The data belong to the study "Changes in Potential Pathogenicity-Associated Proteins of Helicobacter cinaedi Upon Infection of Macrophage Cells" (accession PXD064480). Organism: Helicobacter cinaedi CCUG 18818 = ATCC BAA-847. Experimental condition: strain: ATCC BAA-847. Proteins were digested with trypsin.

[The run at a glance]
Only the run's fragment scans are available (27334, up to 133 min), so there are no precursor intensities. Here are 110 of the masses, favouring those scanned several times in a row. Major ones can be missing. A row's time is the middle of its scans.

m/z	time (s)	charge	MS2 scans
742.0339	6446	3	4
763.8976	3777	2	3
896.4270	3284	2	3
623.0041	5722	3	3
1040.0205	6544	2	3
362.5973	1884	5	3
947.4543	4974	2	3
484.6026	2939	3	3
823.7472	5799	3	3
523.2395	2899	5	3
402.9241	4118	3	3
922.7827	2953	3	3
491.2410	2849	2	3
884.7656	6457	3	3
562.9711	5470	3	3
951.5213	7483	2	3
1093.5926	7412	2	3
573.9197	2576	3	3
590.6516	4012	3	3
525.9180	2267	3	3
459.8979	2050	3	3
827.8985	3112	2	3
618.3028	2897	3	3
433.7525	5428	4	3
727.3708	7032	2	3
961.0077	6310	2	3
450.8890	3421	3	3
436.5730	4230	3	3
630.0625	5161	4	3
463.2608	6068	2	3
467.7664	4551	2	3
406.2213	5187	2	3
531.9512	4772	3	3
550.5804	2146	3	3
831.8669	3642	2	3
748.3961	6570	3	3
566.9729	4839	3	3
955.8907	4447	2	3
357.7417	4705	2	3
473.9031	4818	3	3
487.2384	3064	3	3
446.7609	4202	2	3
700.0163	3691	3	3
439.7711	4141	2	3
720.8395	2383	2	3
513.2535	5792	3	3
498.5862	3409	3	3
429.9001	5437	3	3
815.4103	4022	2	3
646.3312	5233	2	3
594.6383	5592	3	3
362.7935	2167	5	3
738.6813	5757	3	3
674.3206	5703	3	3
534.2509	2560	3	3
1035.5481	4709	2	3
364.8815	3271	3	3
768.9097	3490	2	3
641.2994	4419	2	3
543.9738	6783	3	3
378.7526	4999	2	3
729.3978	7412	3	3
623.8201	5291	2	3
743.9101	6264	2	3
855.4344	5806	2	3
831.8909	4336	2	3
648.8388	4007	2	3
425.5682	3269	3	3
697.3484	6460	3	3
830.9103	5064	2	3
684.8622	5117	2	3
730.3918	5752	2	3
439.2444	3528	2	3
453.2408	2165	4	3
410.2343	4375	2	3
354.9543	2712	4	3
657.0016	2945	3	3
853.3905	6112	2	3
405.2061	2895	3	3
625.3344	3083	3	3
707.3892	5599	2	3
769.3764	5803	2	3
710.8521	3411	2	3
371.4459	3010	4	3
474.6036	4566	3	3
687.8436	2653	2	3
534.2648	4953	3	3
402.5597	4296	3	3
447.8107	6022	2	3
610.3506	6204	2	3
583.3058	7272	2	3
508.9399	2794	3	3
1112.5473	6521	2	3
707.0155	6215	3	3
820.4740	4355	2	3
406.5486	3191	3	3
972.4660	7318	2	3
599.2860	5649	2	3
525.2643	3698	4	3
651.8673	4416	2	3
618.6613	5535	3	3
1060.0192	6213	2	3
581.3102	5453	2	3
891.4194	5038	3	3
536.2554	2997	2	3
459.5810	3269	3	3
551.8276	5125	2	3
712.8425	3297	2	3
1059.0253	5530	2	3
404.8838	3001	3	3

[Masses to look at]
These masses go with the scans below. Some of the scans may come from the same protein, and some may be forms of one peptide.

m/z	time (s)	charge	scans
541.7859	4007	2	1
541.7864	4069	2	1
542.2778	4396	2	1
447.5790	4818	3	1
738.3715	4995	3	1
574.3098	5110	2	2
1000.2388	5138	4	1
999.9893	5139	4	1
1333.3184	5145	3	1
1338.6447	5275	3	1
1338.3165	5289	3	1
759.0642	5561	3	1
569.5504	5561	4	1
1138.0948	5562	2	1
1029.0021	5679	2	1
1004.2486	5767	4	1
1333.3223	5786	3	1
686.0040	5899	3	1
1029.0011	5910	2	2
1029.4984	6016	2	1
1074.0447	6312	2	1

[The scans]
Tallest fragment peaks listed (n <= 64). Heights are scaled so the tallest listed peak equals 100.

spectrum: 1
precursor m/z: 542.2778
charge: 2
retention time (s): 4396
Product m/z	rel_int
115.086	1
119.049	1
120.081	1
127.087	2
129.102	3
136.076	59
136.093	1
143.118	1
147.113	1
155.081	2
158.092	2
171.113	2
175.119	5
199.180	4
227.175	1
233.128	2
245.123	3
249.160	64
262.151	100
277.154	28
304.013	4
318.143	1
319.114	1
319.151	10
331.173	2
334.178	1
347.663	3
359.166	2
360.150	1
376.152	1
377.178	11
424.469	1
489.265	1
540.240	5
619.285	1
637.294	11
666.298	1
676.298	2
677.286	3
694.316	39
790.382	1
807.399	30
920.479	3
Fragment matches: 262.151 (y2); 249.160 (a2); 136.076 (imm Y); 694.316 (y6); 807.399 (y7); 277.154 (b2); 377.178 (y3); 637.294 (y5); 319.151 (y5²⁺); 540.240 (y4); 175.119 (y1); 199.180 (int LI-CO); 920.479 (y8); 347.663 (y6²⁺); 245.123 (y2-NH3); 677.286 (y6-NH3); 359.166 (y3-H2O); 155.081 (int GP); 676.298 (y6-H2O); 171.113 (int IG); 127.087 (int GP-CO); 158.092 (y1-NH3); 143.118 (int IG-CO); 227.175 (int LI); 360.150 (y3-NH3); 318.143 (int GPY); 376.152 (int PYN(+0.98)); 619.285 (y5-H2O)
Match: YLIGPYN(+0.98)SR
How sure: secure
Source protein: SPOR domain-containing protein (HCBAA847_1123, A0AAI8MMC6)

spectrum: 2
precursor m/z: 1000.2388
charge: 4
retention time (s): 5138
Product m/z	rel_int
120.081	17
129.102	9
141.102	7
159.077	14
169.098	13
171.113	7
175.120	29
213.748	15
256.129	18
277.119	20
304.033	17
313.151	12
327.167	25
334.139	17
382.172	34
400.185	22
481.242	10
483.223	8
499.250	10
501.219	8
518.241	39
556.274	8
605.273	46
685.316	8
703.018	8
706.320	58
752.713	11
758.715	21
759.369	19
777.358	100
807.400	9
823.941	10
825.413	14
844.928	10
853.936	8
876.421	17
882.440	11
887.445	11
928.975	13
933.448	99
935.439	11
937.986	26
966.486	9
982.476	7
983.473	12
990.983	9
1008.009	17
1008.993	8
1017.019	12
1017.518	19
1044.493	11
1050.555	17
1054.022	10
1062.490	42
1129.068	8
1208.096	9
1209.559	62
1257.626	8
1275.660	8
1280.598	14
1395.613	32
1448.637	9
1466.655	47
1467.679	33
Fragment matches: 777.358 (y7); 933.448 (y9); 1209.559 (y11); 706.320 (y6); 1466.655 (y14); 605.273 (y5); 1062.490 (y10); 518.241 (y4); 1395.613 (y13); 175.120 (y1); 327.167 (b4); 400.185 (int PTNS); 277.119 (int FE); 1017.518 (b20²⁺+i); 256.129 (b3); 334.139 (int N(+0.98)AF); 876.421 (y8); 120.081 (imm F); 1008.009 (b20-H2O²⁺); 159.077 (b2); 1280.598 (y12); 169.098 (int AP); 983.473 (b10); 1017.019 (b20²⁺); 313.151 (int PTN); 882.440 (b9); 499.250 (int PTQTA); 966.486 (b19²⁺); 1448.637 (y14-H2O); 1208.096 (b24-NH3²⁺); 501.219 (y4-NH3); 556.274 (int PTQTQ); 1257.626 (b25-NH3²⁺); 171.113 (int VA); 141.102 (int AP-CO)
Match: SAPAPTQTQTPKPQPTQTATPTNSVAN(+0.98)AFEGVATSPMDR selected as M+1
How sure: probable
Source protein: SPOR domain-containing protein (HCBAA847_1123, A0AAI8MMC6)

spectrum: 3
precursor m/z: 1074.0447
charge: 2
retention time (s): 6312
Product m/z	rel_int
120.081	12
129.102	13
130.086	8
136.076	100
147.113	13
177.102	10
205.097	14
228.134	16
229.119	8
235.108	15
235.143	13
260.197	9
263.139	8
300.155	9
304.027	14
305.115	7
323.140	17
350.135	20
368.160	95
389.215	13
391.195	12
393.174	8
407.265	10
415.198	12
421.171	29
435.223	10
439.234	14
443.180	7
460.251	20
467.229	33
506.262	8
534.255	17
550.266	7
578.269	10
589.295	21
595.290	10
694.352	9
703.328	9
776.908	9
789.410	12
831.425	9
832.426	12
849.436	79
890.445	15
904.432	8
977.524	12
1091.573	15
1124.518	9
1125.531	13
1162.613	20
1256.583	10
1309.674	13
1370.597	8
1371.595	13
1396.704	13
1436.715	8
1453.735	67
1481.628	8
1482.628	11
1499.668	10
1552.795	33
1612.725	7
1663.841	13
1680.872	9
Fragment matches: 136.076 (imm Y); 368.160 (b3); 849.436 (y7); 1453.735 (y13); 1552.795 (y14); 467.229 (b4); 1162.613 (y10); 228.134 (int VQ); 1091.573 (y9); 235.108 (int SF); 205.097 (b2); 439.234 (a4); 147.113 (y1); 235.143 (int YV-CO); 1396.704 (y12); 1663.841 (y15-NH3); 129.102 (y1-H2O); 1309.674 (y11); 832.426 (y15-NH3²⁺); 977.524 (y8); 120.081 (imm F); 391.195 (int YVQ); 407.265 (y3); 595.290 (b5); 578.269 (b5-NH3); 177.102 (a2); 776.908 (y14²⁺); 1680.872 (y15); 831.425 (y7-H2O); 703.328 (int PSEEFL); 694.352 (b6); 260.197 (y2); 1436.715 (y13-NH3); 263.139 (int YV); 130.086 (y1-NH3); 443.180 (int PSEE)
Match: GFYVQVGSFANKPSEEFLK
How sure: secure
Source protein: SPOR domain-containing protein (HCBAA847_1123, A0AAI8MMC6)

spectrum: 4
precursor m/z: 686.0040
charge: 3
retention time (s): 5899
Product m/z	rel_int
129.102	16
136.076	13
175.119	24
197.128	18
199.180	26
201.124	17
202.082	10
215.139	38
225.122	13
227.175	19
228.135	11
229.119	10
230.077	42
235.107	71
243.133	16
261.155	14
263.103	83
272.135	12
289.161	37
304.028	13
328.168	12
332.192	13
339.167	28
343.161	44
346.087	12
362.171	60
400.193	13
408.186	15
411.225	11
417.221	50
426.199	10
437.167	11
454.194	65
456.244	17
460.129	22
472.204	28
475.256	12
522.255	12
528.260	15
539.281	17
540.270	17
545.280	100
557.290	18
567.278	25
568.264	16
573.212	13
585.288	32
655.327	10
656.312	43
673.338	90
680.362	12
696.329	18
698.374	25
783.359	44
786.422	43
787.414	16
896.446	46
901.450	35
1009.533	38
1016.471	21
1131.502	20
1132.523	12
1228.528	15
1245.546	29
Fragment matches: 545.280 (y4); 673.338 (y5); 454.194 (b4-H2O); 417.221 (y3); 343.161 (int LND); 656.312 (y5-NH3); 786.422 (y6); 230.077 (int ND); 215.139 (a2); 289.161 (y2); 901.450 (y7); 585.288 (b5); 1245.546 (y10); 472.204 (b4); 339.167 (b3-H2O); 199.180 (int IL-CO); 567.278 (b5-H2O); 698.374 (b6); 175.119 (y1); 460.129 (int NDDD); 1016.471 (y8); 1131.502 (y9); 227.175 (int IL); 557.290 (a5); 456.244 (int LNDI); 201.124 (int DI-CO); 243.133 (b2); 568.264 (b5-NH3); 1228.528 (y10-NH3); 225.122 (b2-H2O); 400.193 (y3-NH3); 272.135 (y2-NH3); 346.087 (int DDD); 680.362 (b6-H2O); 228.135 (int LN); 202.082 (int ND-CO); 229.119 (int DI)
Match: ELNDILINDDDLQQQNR
How sure: secure
Source protein: SPOR domain-containing protein (HCBAA847_1123, A0AAI8MMC6)

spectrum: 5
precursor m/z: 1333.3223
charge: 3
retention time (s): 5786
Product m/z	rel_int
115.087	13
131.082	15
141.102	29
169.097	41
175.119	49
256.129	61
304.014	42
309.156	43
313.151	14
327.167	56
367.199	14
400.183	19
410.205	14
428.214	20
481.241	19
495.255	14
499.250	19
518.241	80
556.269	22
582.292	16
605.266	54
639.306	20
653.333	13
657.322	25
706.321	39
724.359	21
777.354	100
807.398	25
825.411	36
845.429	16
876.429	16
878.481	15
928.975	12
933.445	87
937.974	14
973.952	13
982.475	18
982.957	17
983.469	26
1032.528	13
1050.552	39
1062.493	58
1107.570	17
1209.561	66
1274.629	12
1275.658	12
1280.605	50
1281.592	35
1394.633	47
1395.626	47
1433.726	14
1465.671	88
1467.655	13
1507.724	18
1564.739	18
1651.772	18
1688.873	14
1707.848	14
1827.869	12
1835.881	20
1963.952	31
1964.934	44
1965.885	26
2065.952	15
Fragment matches: 777.354 (y7); 1465.671 (y14); 933.445 (y9); 518.241 (y4); 1209.561 (y11); 256.129 (b3); 1062.493 (y10); 327.167 (b4); 605.266 (y5); 1280.605 (y12); 175.119 (y1); 1395.626 (y13+i); 1394.633 (y13); 1964.934 (y19); 309.156 (b4-H2O); 169.097 (int AP); 706.321 (y6); 141.102 (int AP-CO); 983.469 (b10); 657.322 (int PTQTQT); 556.269 (int PTQTQ); 428.214 (int PTQT); 1835.881 (y35²⁺); 499.250 (int PTQTA); 1507.724 (y29²⁺); 1564.739 (y15); 1651.772 (y16); 982.957 (y19²⁺); 1107.570 (b22-NH3²⁺); 876.429 (y8); 2065.952 (y20); 131.082 (a2); 367.199 (int PAPT); 1433.726 (b14); 495.255 (int PAPTQ); 973.952 (y19-H2O²⁺); 653.333 (b7)
Match: SAPAPTQTQTPKPQPTQTATPTN(+0.98)SVANAFEGVATSPMDR selected as M+1
How sure: uncertain
Alternative assignments: SAPAPTQTQTPKPQPTQTATPTNSVANAFEGVATSPMDR selected as M+2, outside chance
Deamidation and a 13C precursor both add about 1 Da.
Source protein: SPOR domain-containing protein (HCBAA847_1123, A0AAI8MMC6)

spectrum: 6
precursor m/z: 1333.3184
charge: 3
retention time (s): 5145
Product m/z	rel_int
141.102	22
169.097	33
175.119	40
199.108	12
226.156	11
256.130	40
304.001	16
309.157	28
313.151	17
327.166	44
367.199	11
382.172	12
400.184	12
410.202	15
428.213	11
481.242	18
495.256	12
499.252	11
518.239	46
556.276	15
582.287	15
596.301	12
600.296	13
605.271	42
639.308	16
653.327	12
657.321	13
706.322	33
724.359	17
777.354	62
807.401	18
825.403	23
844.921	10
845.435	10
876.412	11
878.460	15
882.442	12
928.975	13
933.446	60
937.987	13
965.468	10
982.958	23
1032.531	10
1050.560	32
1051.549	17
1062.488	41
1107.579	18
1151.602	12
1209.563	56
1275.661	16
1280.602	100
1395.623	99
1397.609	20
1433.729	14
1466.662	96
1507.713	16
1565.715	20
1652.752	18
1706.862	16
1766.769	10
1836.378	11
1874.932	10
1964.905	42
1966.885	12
Fragment matches: 1280.602 (y12); 1395.623 (y13); 1466.662 (y14); 777.354 (y7); 933.446 (y9); 1209.563 (y11); 518.239 (y4); 327.166 (b4); 605.271 (y5); 1964.905 (y19); 1062.488 (y10); 175.119 (y1); 256.130 (b3); 706.322 (y6); 169.097 (int AP); 309.157 (b4-H2O); 982.958 (y19²⁺); 141.102 (int AP-CO); 1565.715 (y15); 1652.752 (y16); 313.151 (int PTN); 1507.713 (y29²⁺); 556.276 (int PTQTQ); 1433.729 (b14); 600.296 (int PTQTAT); 657.321 (int PTQTQT); 882.442 (b9); 400.184 (int PTNS); 199.108 (int PT); 653.327 (b7); 596.301 (b12-NH3²⁺); 495.256 (int PAPTQ); 226.156 (int PK); 428.213 (int PTQT); 499.252 (int PTQTA); 876.412 (y8); 367.199 (int PAPT); 1766.769 (y17); 965.468 (b10-H2O)
Match: SAPAPTQTQTPKPQPTQTATPTNSVAN(+0.98)AFEGVATSPMDR selected as M+1
How sure: probable
Source protein: SPOR domain-containing protein (HCBAA847_1123, A0AAI8MMC6)

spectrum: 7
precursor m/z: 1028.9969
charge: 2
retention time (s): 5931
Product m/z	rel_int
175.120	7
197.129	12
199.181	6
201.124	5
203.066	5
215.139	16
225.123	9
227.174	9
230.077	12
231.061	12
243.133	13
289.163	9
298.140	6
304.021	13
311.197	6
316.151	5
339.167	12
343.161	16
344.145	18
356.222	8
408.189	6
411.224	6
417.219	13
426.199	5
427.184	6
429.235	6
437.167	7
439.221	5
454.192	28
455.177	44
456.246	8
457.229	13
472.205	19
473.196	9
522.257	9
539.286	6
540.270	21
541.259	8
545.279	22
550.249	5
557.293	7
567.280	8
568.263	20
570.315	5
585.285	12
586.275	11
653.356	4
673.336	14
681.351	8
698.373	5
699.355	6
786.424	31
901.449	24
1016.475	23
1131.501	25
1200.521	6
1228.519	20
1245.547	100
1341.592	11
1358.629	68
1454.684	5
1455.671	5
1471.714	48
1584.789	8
Fragment matches: 1245.547 (y10); 1358.629 (y11); 1471.714 (y12); 455.177 (b4-NH3); 786.424 (y6); 454.192 (b4-H2O); 1131.501 (y9); 901.449 (y7); 1016.475 (y8); 545.279 (y4); 1228.519 (y10-NH3); 568.263 (b5-NH3); 472.205 (b4); 344.145 (int DDL); 343.161 (int LND); 215.139 (a2); 673.336 (y5); 417.219 (y3); 243.133 (b2); 231.061 (int DD); 585.285 (b5); 339.167 (b3-H2O); 230.077 (int ND); 1341.592 (y11-NH3); 289.163 (y2); 225.123 (b2-H2O); 227.174 (int IL); 681.351 (b6-NH3); 1584.789 (y13); 456.246 (int LNDI); 567.280 (b5-H2O); 557.293 (a5); 175.120 (y1); 199.181 (int IL-CO); 698.373 (b6); 203.066 (int DD-CO); 1454.684 (y12-NH3)
Match: ELNDILINDDDLQQQNR selected as M+1
How sure: probable
Source protein: SPOR domain-containing protein (HCBAA847_1123, A0AAI8MMC6)

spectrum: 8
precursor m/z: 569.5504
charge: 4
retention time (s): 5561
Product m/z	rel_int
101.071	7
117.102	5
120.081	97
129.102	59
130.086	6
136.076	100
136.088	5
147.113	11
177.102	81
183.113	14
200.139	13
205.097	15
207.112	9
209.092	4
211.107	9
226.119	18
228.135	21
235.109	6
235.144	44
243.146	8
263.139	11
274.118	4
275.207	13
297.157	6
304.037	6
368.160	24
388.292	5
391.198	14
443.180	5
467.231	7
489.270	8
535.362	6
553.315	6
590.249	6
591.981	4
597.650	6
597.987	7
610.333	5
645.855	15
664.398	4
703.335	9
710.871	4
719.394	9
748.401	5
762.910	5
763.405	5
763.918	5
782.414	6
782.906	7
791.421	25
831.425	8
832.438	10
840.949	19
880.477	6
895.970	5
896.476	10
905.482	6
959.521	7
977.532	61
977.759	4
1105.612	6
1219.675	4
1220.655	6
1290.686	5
Relative to scan 3, the neutral mass is about 128.10 Da heavier. Shared peaks include that scan's b2, b3, b4 and y1. Shifted by that mass: that scan's y2 to 388.292 (y3 here), y3 to 535.362 (y4 here), y7 to 977.532 (y8 here), y8 to 1105.612 (y9 here), y9 to 1219.675 (y10 here).
Fragment matches: 136.076 (imm Y); 120.081 (imm F); 177.102 (a2); 977.532 (y8); 129.102 (y1-H2O); 235.144 (int YV-CO); 791.421 (y14²⁺); 368.160 (b3); 228.135 (int VQ); 840.949 (y15²⁺); 645.855 (y11²⁺); 205.097 (b2); 391.198 (int YVQ); 200.139 (int VQ-CO); 275.207 (y2); 263.139 (int YV); 147.113 (y1); 896.476 (y16-NH3²⁺); 832.438 (y15-NH3²⁺); 719.394 (y12²⁺); 207.112 (int SF-CO); 243.146 (int NK); 489.270 (y8²⁺); 782.906 (y14-NH3²⁺); 101.071 (imm Q); 467.231 (b4); 959.521 (y8-H2O); 553.315 (y9²⁺); 590.249 (int PSEEF); 235.109 (int SF); 130.086 (y1-NH3); 1105.612 (y9); 535.362 (y4); 880.477 (y7); 782.414 (y14-H2O²⁺); 388.292 (y3); 1290.686 (y11); 895.970 (y16-H2O²⁺); 610.333 (y10²⁺); 443.180 (int PSEE); 762.910 (y13²⁺); 710.871 (y12-NH3²⁺); 1219.675 (y10); 664.398 (y5)
Match: GFYVQVGSFANKPSEEFLKK
How sure: secure
Source protein: SPOR domain-containing protein (HCBAA847_1123, A0AAI8MMC6)

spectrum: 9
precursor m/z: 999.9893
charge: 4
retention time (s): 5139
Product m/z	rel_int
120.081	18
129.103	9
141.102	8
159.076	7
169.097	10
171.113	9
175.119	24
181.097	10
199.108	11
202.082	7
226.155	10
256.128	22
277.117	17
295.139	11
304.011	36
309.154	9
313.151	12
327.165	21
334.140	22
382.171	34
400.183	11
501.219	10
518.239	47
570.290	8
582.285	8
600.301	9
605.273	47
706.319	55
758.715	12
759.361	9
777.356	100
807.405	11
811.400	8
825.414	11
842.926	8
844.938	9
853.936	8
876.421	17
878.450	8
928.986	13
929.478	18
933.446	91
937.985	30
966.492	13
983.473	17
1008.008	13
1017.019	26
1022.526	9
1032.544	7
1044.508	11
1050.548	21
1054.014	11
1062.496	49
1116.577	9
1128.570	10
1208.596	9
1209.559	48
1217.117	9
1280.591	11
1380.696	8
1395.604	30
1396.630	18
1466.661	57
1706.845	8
Fragment matches: 777.356 (y7); 933.446 (y9); 1466.661 (y14); 706.319 (y6); 1062.496 (y10); 1209.559 (y11); 518.239 (y4); 605.273 (y5); 1395.604 (y13); 1017.019 (b20²⁺); 175.119 (y1); 334.140 (int N(+0.98)AF); 256.128 (b3); 327.165 (b4); 120.081 (imm F); 876.421 (y8); 277.117 (int FE); 983.473 (b10); 1008.008 (b20-H2O²⁺); 966.492 (b19²⁺); 313.151 (int PTN); 400.183 (int PTNS); 199.108 (int PT); 1280.591 (y12); 295.139 (int PTN-H2O); 501.219 (y4-NH3); 169.097 (int AP); 181.097 (int PT-H2O); 226.155 (int PK); 309.154 (b4-H2O); 600.301 (int PTQTAT); 171.113 (int VA); 141.102 (int AP-CO); 570.290 (int PTNSVA); 159.076 (b2); 202.082 (int NS)
Match: SAPAPTQTQTPKPQPTQTATPTNSVAN(+0.98)AFEGVATSPMDR
How sure: probable
Source protein: SPOR domain-containing protein (HCBAA847_1123, A0AAI8MMC6)

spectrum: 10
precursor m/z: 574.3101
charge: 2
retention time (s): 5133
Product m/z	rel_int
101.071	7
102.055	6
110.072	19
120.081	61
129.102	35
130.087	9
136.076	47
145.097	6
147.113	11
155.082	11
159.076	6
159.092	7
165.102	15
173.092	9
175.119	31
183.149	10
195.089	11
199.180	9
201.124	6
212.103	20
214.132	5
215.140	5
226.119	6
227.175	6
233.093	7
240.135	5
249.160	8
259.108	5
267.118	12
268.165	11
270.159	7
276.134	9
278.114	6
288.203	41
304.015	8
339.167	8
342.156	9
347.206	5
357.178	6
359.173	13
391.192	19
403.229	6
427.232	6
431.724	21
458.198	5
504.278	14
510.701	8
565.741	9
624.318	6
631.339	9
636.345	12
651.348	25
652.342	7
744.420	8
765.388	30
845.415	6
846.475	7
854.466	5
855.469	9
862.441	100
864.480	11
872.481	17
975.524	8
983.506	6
Fragment matches: 120.081 (imm F); 288.203 (y2); 175.119 (y1); 872.481 (y7); 631.339 (y5); 276.134 (b2); 744.420 (y6); 101.071 (imm Q); 403.229 (y3); 983.506 (y8-NH3); 259.108 (b2-NH3); 854.466 (y7-H2O)
Match: FQQILDDIR
How sure: secure
Source protein: SPOR domain-containing protein (HCBAA847_1123, A0AAI8MMC6)

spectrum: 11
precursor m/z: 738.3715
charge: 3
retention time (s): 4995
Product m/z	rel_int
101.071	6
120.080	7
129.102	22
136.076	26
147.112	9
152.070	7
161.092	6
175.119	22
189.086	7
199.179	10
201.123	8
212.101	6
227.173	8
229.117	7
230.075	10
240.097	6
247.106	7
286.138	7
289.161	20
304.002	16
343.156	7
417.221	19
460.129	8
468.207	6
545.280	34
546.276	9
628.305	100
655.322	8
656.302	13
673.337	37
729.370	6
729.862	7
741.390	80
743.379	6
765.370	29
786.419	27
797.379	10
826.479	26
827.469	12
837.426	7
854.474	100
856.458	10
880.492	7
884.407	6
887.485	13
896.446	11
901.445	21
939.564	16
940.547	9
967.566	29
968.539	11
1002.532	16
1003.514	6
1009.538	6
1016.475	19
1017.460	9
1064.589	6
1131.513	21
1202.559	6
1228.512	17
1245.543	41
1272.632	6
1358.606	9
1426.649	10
Fragment matches: 854.474 (b7); 628.305 (b5); 741.390 (b6); 1245.543 (y10); 673.337 (y5); 545.280 (y4); 967.566 (b8); 786.419 (y6); 826.479 (a7); 175.119 (y1); 1131.513 (y9); 901.445 (y7); 289.161 (y2); 417.221 (y3); 1016.475 (y8); 1228.512 (y10-NH3); 939.564 (a8); 230.075 (int ND); 199.179 (int IL-CO); 201.123 (int DI-CO); 227.173 (int IL); 460.129 (int NDDD); 229.117 (int DI); 101.071 (imm Q)
Match: RELNDILINDDDLQQQNR selected as M+1
How sure: secure
Source protein: SPOR domain-containing protein (HCBAA847_1123, A0AAI8MMC6)

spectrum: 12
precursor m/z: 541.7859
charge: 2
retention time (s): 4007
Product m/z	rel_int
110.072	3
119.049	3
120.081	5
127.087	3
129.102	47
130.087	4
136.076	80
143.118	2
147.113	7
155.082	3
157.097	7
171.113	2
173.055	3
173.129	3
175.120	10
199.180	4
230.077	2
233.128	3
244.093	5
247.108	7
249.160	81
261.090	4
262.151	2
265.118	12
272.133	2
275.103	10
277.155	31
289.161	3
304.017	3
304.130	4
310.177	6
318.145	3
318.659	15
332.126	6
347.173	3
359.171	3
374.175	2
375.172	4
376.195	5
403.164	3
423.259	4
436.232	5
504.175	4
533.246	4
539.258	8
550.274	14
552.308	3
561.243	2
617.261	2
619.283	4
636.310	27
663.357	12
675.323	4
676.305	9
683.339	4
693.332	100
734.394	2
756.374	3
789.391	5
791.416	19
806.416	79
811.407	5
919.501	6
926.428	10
Against scan 1, the neutral mass is about 0.98 Da lighter. The peaks in common include that scan's b2, y1 and y2. Moved by the same mass, divided by the ion's charge: that scan's y3 to 376.195, y4 to 539.258, y5 to 636.310, y5²⁺ to 318.659, y6 to 693.332.
Fragment matches: 693.332 (y6); 249.160 (a2); 136.076 (imm Y); 806.416 (y7); 277.155 (b2); 636.310 (y5); 318.659 (y5²⁺); 175.120 (y1); 676.305 (y6-NH3); 539.258 (y4); 919.501 (y8); 376.195 (y3); 789.391 (y7-NH3); 619.283 (y5-NH3); 675.323 (y6-H2O); 359.171 (y3-NH3); 347.173 (y6²⁺); 127.087 (int GP-CO); 318.145 (int GPY); 155.082 (int GP); 171.113 (int IG); 262.151 (y2); 143.118 (int IG-CO)
Match: YLIGPYNSR
How sure: secure
Source protein: SPOR domain-containing protein (HCBAA847_1123, A0AAI8MMC6)
Probable co-eluting peptide: EYGALNFNR, charge 2, m/z 542.27; its peaks: 289.161 (y2); 436.232 (y3); 550.274 (y4); 663.357 (y5); 734.394 (y6); 791.416 (y7)

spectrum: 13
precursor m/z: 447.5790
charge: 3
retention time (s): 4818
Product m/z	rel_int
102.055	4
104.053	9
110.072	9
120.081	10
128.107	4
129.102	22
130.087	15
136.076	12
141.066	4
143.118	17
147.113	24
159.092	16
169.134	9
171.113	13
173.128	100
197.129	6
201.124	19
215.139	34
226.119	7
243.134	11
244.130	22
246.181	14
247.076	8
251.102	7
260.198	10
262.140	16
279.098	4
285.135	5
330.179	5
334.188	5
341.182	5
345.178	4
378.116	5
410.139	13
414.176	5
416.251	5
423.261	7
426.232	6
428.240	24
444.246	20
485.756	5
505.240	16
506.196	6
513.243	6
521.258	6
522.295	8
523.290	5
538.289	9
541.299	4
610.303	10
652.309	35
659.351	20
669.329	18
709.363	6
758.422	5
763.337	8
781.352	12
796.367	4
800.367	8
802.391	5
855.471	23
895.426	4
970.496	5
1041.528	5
Fragment matches: 173.128 (a2); 428.240 (y7²⁺); 147.113 (y1); 855.471 (y7); 129.102 (y1-H2O); 659.351 (y5); 201.124 (b2); 130.087 (y1-NH3); 246.181 (y2); 120.081 (imm F); 610.303 (int PVHFE); 110.072 (imm H); 522.295 (y4); 709.363 (int PVHFEV); 513.243 (int VHFE); 758.422 (y6); 330.179 (y5²⁺); 970.496 (y8); 485.756 (y8²⁺); 414.176 (int HFE); 1041.528 (y9); 334.188 (int PVH); 102.055 (imm E)
Match: SLVADPVHFEVK
How sure: secure
Source protein: a variant or close relative of SPOR domain-containing protein (HCBAA847_1123, A0AAI8MMC6)

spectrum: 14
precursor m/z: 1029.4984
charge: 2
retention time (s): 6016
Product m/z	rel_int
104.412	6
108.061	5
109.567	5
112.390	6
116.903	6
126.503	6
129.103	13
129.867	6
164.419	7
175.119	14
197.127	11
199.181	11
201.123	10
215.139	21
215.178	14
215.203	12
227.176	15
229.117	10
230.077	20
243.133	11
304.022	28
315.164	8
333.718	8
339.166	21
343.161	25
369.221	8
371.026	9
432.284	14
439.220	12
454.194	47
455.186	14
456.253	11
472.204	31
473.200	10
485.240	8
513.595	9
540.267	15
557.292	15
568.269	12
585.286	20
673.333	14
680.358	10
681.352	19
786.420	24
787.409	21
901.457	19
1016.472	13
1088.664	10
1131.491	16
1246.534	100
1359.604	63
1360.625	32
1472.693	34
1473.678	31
Fragment matches: 1246.534 (y10); 1359.604 (y11); 454.194 (b4-H2O); 1472.693 (y12); 472.204 (b4); 343.161 (int LND); 786.420 (y6); 215.139 (a2); 339.166 (b3-H2O); 585.286 (b5); 230.077 (int ND); 901.457 (y7); 681.352 (b6-NH3); 1131.491 (y9); 227.176 (int IL); 557.292 (a5); 175.119 (y1); 673.333 (y5); 1016.472 (y8); 243.133 (b2); 199.181 (int IL-CO); 680.358 (b6-H2O); 229.117 (int DI); 201.123 (int DI-CO)
Match: ELNDILIN(+0.98)DDDLQQQNR selected as M+1
How sure: probable
Source protein: SPOR domain-containing protein (HCBAA847_1123, A0AAI8MMC6)

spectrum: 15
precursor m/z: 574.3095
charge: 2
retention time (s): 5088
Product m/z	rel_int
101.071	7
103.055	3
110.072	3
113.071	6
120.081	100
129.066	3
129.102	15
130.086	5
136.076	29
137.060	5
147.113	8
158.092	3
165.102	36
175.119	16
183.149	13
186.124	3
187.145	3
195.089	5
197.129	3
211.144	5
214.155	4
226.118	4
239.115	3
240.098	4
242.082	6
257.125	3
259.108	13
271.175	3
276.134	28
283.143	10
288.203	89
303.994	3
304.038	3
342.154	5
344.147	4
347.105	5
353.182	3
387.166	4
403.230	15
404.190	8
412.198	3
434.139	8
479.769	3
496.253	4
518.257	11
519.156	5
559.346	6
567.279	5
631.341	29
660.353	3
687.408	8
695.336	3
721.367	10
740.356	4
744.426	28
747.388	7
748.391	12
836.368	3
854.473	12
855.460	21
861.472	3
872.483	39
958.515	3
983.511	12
Same precursor as scan 10. Shared peaks include scan 10's b2, y1, y2, y3, y5, y6 and y7.
Fragment matches: 120.081 (imm F); 288.203 (y2); 872.483 (y7); 631.341 (y5); 744.426 (y6); 276.134 (b2); 855.460 (y7-NH3); 175.119 (y1); 403.230 (y3); 259.108 (b2-NH3); 983.511 (y8-NH3); 854.473 (y7-H2O); 518.257 (y4); 404.190 (b3); 101.071 (imm Q); 387.166 (b3-NH3); 344.147 (int LDD); 158.092 (y1-NH3); 271.175 (y2-NH3); 257.125 (int QQ)
Match: FQQILDDIR
How sure: secure
Source protein: SPOR domain-containing protein (HCBAA847_1123, A0AAI8MMC6)

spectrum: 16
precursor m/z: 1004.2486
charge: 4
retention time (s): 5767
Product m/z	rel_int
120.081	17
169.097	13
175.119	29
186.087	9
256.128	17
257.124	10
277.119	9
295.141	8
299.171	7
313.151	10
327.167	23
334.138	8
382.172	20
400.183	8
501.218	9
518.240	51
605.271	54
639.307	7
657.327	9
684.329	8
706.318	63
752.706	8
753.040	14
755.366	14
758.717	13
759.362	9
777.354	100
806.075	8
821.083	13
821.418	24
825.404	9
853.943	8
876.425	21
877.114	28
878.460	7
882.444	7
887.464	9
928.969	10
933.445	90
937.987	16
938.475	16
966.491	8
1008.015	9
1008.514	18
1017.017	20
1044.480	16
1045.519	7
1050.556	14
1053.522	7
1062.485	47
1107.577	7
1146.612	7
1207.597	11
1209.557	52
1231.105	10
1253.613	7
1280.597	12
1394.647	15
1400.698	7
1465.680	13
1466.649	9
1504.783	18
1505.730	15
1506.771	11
Fragment matches: no assignments
Match: none found

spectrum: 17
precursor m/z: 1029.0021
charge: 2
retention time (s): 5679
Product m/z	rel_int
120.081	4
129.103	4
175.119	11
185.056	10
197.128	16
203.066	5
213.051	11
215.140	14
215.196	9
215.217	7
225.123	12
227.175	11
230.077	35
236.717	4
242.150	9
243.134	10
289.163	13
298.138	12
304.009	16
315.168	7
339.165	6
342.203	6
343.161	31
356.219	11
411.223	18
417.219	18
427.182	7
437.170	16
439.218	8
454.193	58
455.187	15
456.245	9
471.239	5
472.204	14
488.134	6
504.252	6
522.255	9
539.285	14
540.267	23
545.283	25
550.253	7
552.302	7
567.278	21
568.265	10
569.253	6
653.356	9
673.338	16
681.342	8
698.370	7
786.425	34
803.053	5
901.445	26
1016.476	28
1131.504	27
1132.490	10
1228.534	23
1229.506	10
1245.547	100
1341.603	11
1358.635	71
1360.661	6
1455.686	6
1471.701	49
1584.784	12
Fragment matches: 1245.547 (y10); 1358.635 (y11); 454.193 (b4-H2O); 1471.701 (y12); 230.077 (int ND); 786.425 (y6); 343.161 (int LND); 1016.476 (y8); 1131.504 (y9); 901.445 (y7); 545.283 (y4); 1228.534 (y10-NH3); 567.278 (b5-H2O); 417.219 (y3); 673.338 (y5); 472.204 (b4); 215.140 (a2); 289.163 (y2); 1584.784 (y13); 225.123 (b2-H2O); 227.175 (int IL); 1341.603 (y11-NH3); 175.119 (y1); 243.134 (b2); 568.265 (b5-NH3); 456.245 (int LNDI); 242.150 (int LQ); 681.342 (b6-NH3); 698.370 (b6); 339.165 (b3-H2O); 342.203 (int DIL)
Match: ELNDILINDDDLQQQNR selected as M+1
How sure: secure
Source protein: SPOR domain-containing protein (HCBAA847_1123, A0AAI8MMC6)

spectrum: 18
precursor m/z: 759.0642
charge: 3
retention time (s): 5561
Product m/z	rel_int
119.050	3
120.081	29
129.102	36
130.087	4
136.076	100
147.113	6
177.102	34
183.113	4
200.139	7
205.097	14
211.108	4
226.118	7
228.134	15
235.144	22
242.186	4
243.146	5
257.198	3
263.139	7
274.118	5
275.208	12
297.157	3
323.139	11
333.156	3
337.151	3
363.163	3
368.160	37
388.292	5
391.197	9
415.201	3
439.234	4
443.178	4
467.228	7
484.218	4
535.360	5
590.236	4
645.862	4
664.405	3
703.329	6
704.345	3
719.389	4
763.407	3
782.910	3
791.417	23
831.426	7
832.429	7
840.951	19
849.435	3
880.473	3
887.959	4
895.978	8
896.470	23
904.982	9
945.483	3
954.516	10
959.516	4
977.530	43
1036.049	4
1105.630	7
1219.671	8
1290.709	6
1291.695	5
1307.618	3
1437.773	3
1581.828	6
The same neutral mass as scan 8, at another charge and at about the same time. Shared peaks include scan 8's y8, y9, y10, y11, y11²⁺, y12²⁺, y14²⁺ and y15²⁺.
Fragment matches: 136.076 (imm Y); 977.530 (y8); 368.160 (b3); 129.102 (y1-H2O); 177.102 (a2); 120.081 (imm F); 791.417 (y14²⁺); 896.470 (y16-NH3²⁺); 235.144 (int YV-CO); 840.951 (y15²⁺); 228.134 (int VQ); 205.097 (b2); 275.208 (y2); 954.516 (y17²⁺); 904.982 (y16²⁺); 391.197 (int YVQ); 895.978 (y16-H2O²⁺); 1219.671 (y10); 263.139 (int YV); 200.139 (int VQ-CO); 467.228 (b4); 1105.630 (y9); 147.113 (y1); 1290.709 (y11); 1581.828 (y14); 703.329 (int PSEEFL); 243.146 (int NK); 535.360 (y4); 388.292 (y3); 242.186 (int LK); 1036.049 (y18²⁺); 130.087 (y1-NH3); 443.178 (int PSEE); 959.516 (y8-H2O); 645.862 (y11²⁺); 439.234 (a4); 719.389 (y12²⁺); 782.910 (y14-NH3²⁺); 880.473 (y7); 257.198 (y2-H2O); 664.405 (y5); 1437.773 (y12); 333.156 (int FAN)
Match: GFYVQVGSFANKPSEEFLKK
How sure: secure
Source protein: SPOR domain-containing protein (HCBAA847_1123, A0AAI8MMC6)

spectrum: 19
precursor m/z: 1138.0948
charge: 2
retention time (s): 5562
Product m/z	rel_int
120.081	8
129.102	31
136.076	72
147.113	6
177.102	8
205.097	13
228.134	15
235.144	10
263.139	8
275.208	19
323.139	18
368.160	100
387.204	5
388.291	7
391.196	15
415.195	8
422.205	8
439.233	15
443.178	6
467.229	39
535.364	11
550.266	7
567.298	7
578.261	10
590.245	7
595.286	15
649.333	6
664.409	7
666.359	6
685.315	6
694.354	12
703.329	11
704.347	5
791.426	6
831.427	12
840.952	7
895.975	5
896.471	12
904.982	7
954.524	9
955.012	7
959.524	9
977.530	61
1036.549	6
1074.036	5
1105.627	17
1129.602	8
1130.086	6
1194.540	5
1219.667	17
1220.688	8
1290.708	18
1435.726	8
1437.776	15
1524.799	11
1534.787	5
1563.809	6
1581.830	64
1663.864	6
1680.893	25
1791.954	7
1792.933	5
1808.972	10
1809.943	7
Same neutral mass as scan 8, at another charge and at about the same time. Shared peaks include that scan's y4, y5, y8, y9, y10, y11, y14²⁺ and y15²⁺.
Fragment matches: 368.160 (b3); 136.076 (imm Y); 1581.830 (y14); 977.530 (y8); 467.229 (b4); 129.102 (y1-H2O); 1680.893 (y15); 275.208 (y2); 1290.708 (y11); 1219.667 (y10); 1105.627 (y9); 391.196 (int YVQ); 1437.776 (y12); 595.286 (b5); 228.134 (int VQ); 439.233 (a4); 205.097 (b2); 694.354 (b6); 896.471 (y16-NH3²⁺); 703.329 (int PSEEFL); 535.364 (y4); 1524.799 (y13); 235.144 (int YV-CO); 1808.972 (y16); 578.261 (b5-NH3); 959.524 (y8-H2O); 954.524 (y17²⁺); 177.102 (a2); 263.139 (int YV); 120.081 (imm F); 664.409 (y5); 590.245 (int PSEEF); 904.982 (y16²⁺); 388.291 (y3); 840.952 (y15²⁺); 791.426 (y14²⁺); 443.178 (int PSEE); 1563.809 (y14-H2O); 1663.864 (y15-NH3); 147.113 (y1); 666.359 (a6); 895.975 (y16-H2O²⁺)
Match: GFYVQVGSFANKPSEEFLKK
How sure: secure
Source protein: SPOR domain-containing protein (HCBAA847_1123, A0AAI8MMC6)

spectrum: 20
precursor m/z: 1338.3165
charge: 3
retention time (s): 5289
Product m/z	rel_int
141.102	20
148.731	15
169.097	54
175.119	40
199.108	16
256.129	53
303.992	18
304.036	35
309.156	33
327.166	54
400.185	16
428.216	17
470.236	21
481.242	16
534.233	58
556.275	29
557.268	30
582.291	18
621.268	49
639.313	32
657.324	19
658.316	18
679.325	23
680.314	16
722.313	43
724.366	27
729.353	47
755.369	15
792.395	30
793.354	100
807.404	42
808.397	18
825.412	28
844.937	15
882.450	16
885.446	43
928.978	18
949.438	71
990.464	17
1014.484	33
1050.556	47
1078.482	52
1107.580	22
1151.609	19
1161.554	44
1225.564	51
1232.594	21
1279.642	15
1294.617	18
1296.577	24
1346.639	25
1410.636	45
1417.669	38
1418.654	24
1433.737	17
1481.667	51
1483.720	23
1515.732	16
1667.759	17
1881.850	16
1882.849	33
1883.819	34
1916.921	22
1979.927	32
Fragment matches: 793.354 (y7); 949.438 (y9); 534.233 (y4); 169.097 (int AP); 327.166 (b4); 256.129 (b3); 1078.482 (y10); 1225.564 (y11); 1481.667 (y14); 621.268 (y5); 729.353 (y7-CH4SO); 1410.636 (y13); 1161.554 (y11-CH4SO); 885.446 (y9-CH4SO); 722.313 (y6); 807.404 (b16-H2O²⁺); 175.119 (y1); 1417.669 (y14-CH4SO); 1882.849 (y18); 1014.484 (y10-CH4SO); 309.156 (b4-H2O); 1979.927 (y19); 557.268 (y5-CH4SO); 556.275 (int PTQTQ); 1346.639 (y13-CH4SO); 1296.577 (y12); 1232.594 (y24-H2O²⁺); 470.236 (y4-CH4SO); 141.102 (int AP-CO); 657.324 (int PTQTQT); 658.316 (y6-CH4SO); 1667.759 (y16); 428.216 (int PTQT); 1433.737 (b14); 990.464 (y19²⁺); 199.108 (int PT); 400.185 (int PTNS)
Match: SAPAPTQTQTPKPQPTQTATPTNSVANAFEGVATSPM(+15.99)DR selected as M+1
How sure: favoured
Alternative assignments: SAPAPTQTQTPKPQPTQ(+0.98)TATPTNSVANAFEGVATSPM(+15.99)DR, outside chance
Deamidation and a 13C precursor both add about 1 Da.
Source protein: SPOR domain-containing protein (HCBAA847_1123, A0AAI8MMC6)

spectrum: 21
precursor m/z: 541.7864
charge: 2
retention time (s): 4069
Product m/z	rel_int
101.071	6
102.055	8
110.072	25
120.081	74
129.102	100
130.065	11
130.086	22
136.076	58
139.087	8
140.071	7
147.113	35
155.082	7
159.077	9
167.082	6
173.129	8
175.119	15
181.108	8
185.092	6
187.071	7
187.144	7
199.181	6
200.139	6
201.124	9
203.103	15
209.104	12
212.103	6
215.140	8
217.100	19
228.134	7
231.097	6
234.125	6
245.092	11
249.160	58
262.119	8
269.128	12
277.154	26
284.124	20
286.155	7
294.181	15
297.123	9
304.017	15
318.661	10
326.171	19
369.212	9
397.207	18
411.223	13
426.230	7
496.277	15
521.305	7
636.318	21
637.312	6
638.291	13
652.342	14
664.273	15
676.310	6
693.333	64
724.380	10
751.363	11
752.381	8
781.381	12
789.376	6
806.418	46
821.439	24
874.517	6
The same precursor as scan 12. The peaks in common include that scan's b2, y1, y5, y5²⁺, y6 and y7.
Fragment matches: 693.333 (y6); 136.076 (imm Y); 249.160 (a2); 806.418 (y7); 277.154 (b2); 636.318 (y5); 175.119 (y1); 318.661 (y5²⁺); 676.310 (y6-NH3)
Match: YLIGPYNSR
How sure: secure
Source protein: SPOR domain-containing protein (HCBAA847_1123, A0AAI8MMC6)

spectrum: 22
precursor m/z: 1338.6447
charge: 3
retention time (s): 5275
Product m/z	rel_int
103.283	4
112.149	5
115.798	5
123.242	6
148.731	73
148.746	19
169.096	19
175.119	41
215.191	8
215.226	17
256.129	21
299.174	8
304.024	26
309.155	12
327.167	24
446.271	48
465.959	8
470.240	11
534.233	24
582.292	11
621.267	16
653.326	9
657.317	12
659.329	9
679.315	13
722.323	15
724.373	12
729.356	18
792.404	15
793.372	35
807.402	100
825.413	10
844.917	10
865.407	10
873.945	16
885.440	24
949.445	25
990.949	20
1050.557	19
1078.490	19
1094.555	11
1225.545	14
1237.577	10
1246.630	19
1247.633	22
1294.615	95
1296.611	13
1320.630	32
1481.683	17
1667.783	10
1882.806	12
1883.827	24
Fragment matches: 807.402 (b16-H2O²⁺); 175.119 (y1); 949.445 (y9); 327.167 (b4); 1883.827 (y18); 534.233 (y4); 885.440 (y9-CH4SO); 256.129 (b3); 990.949 (y19²⁺); 1078.490 (y10); 729.356 (y7-CH4SO); 1481.683 (y14); 621.267 (y5); 722.323 (y6); 1225.545 (y11); 1296.611 (y12); 309.155 (b4-H2O); 657.317 (int PTQTQT); 470.240 (y4-CH4SO); 1667.783 (y16); 865.407 (b9-NH3); 653.326 (b7); 299.174 (a4)
Match: SAPAPTQTQTPKPQPTQTATPTN(+0.98)SVANAFEGVATSPM(+15.99)DR selected as M+1
How sure: favoured
Source protein: SPOR domain-containing protein (HCBAA847_1123, A0AAI8MMC6), if the peptide is right

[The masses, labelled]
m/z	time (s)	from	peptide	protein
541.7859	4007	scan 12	YLIGPYNSR	SPOR domain-containing protein (A0AAI8MMC6)
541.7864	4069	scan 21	YLIGPYNSR	SPOR domain-containing protein (A0AAI8MMC6)
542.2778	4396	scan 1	YLIGPYN(+0.98)SR	SPOR domain-containing protein (A0AAI8MMC6)
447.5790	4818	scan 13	SLVADPVHFEVK	a variant or close relative of SPOR domain-containing protein (A0AAI8MMC6)
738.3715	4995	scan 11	RELNDILINDDDLQQQNR selected as M+1	SPOR domain-containing protein (A0AAI8MMC6)
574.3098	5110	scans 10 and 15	FQQILDDIR	SPOR domain-containing protein (A0AAI8MMC6)
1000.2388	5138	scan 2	SAPAPTQTQTPKPQPTQTATPTNSVAN(+0.98)AFEGVATSPMDR selected as M+1	SPOR domain-containing protein (A0AAI8MMC6)
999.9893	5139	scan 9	SAPAPTQTQTPKPQPTQTATPTNSVAN(+0.98)AFEGVATSPMDR	SPOR domain-containing protein (A0AAI8MMC6)
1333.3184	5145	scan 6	SAPAPTQTQTPKPQPTQTATPTNSVAN(+0.98)AFEGVATSPMDR selected as M+1	SPOR domain-containing protein (A0AAI8MMC6)
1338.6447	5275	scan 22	SAPAPTQTQTPKPQPTQTATPTN(+0.98)SVANAFEGVATSPM(+15.99)DR selected as M+1 (uncertain)	SPOR domain-containing protein (A0AAI8MMC6), if the peptide is right
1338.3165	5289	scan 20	SAPAPTQTQTPKPQPTQTATPTNSVANAFEGVATSPM(+15.99)DR selected as M+1 (uncertain)	SPOR domain-containing protein (A0AAI8MMC6)
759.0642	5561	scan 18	GFYVQVGSFANKPSEEFLKK	SPOR domain-containing protein (A0AAI8MMC6)
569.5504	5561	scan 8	GFYVQVGSFANKPSEEFLKK	SPOR domain-containing protein (A0AAI8MMC6)
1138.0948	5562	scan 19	GFYVQVGSFANKPSEEFLKK	SPOR domain-containing protein (A0AAI8MMC6)
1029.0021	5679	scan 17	ELNDILINDDDLQQQNR selected as M+1	SPOR domain-containing protein (A0AAI8MMC6)
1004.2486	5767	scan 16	not assigned	-
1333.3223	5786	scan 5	SAPAPTQTQTPKPQPTQTATPTN(+0.98)SVANAFEGVATSPMDR selected as M+1 (uncertain)	SPOR domain-containing protein (A0AAI8MMC6)
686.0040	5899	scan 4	ELNDILINDDDLQQQNR	SPOR domain-containing protein (A0AAI8MMC6)
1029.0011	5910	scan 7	ELNDILINDDDLQQQNR selected as M+1	SPOR domain-containing protein (A0AAI8MMC6)
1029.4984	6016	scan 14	ELNDILIN(+0.98)DDDLQQQNR selected as M+1	SPOR domain-containing protein (A0AAI8MMC6)
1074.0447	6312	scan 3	GFYVQVGSFANKPSEEFLK	SPOR domain-containing protein (A0AAI8MMC6)

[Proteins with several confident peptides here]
- Scans 1, 2, 3, 4, 5, 6, 7, 8, 9, 10, 11, 12, 13, 14, 15, 17, 18, 19, 20 and 21: 8 peptides of SPOR domain-containing protein (HCBAA847_1123, A0AAI8MMC6) or of its close relatives. Scan 22 may belong here too.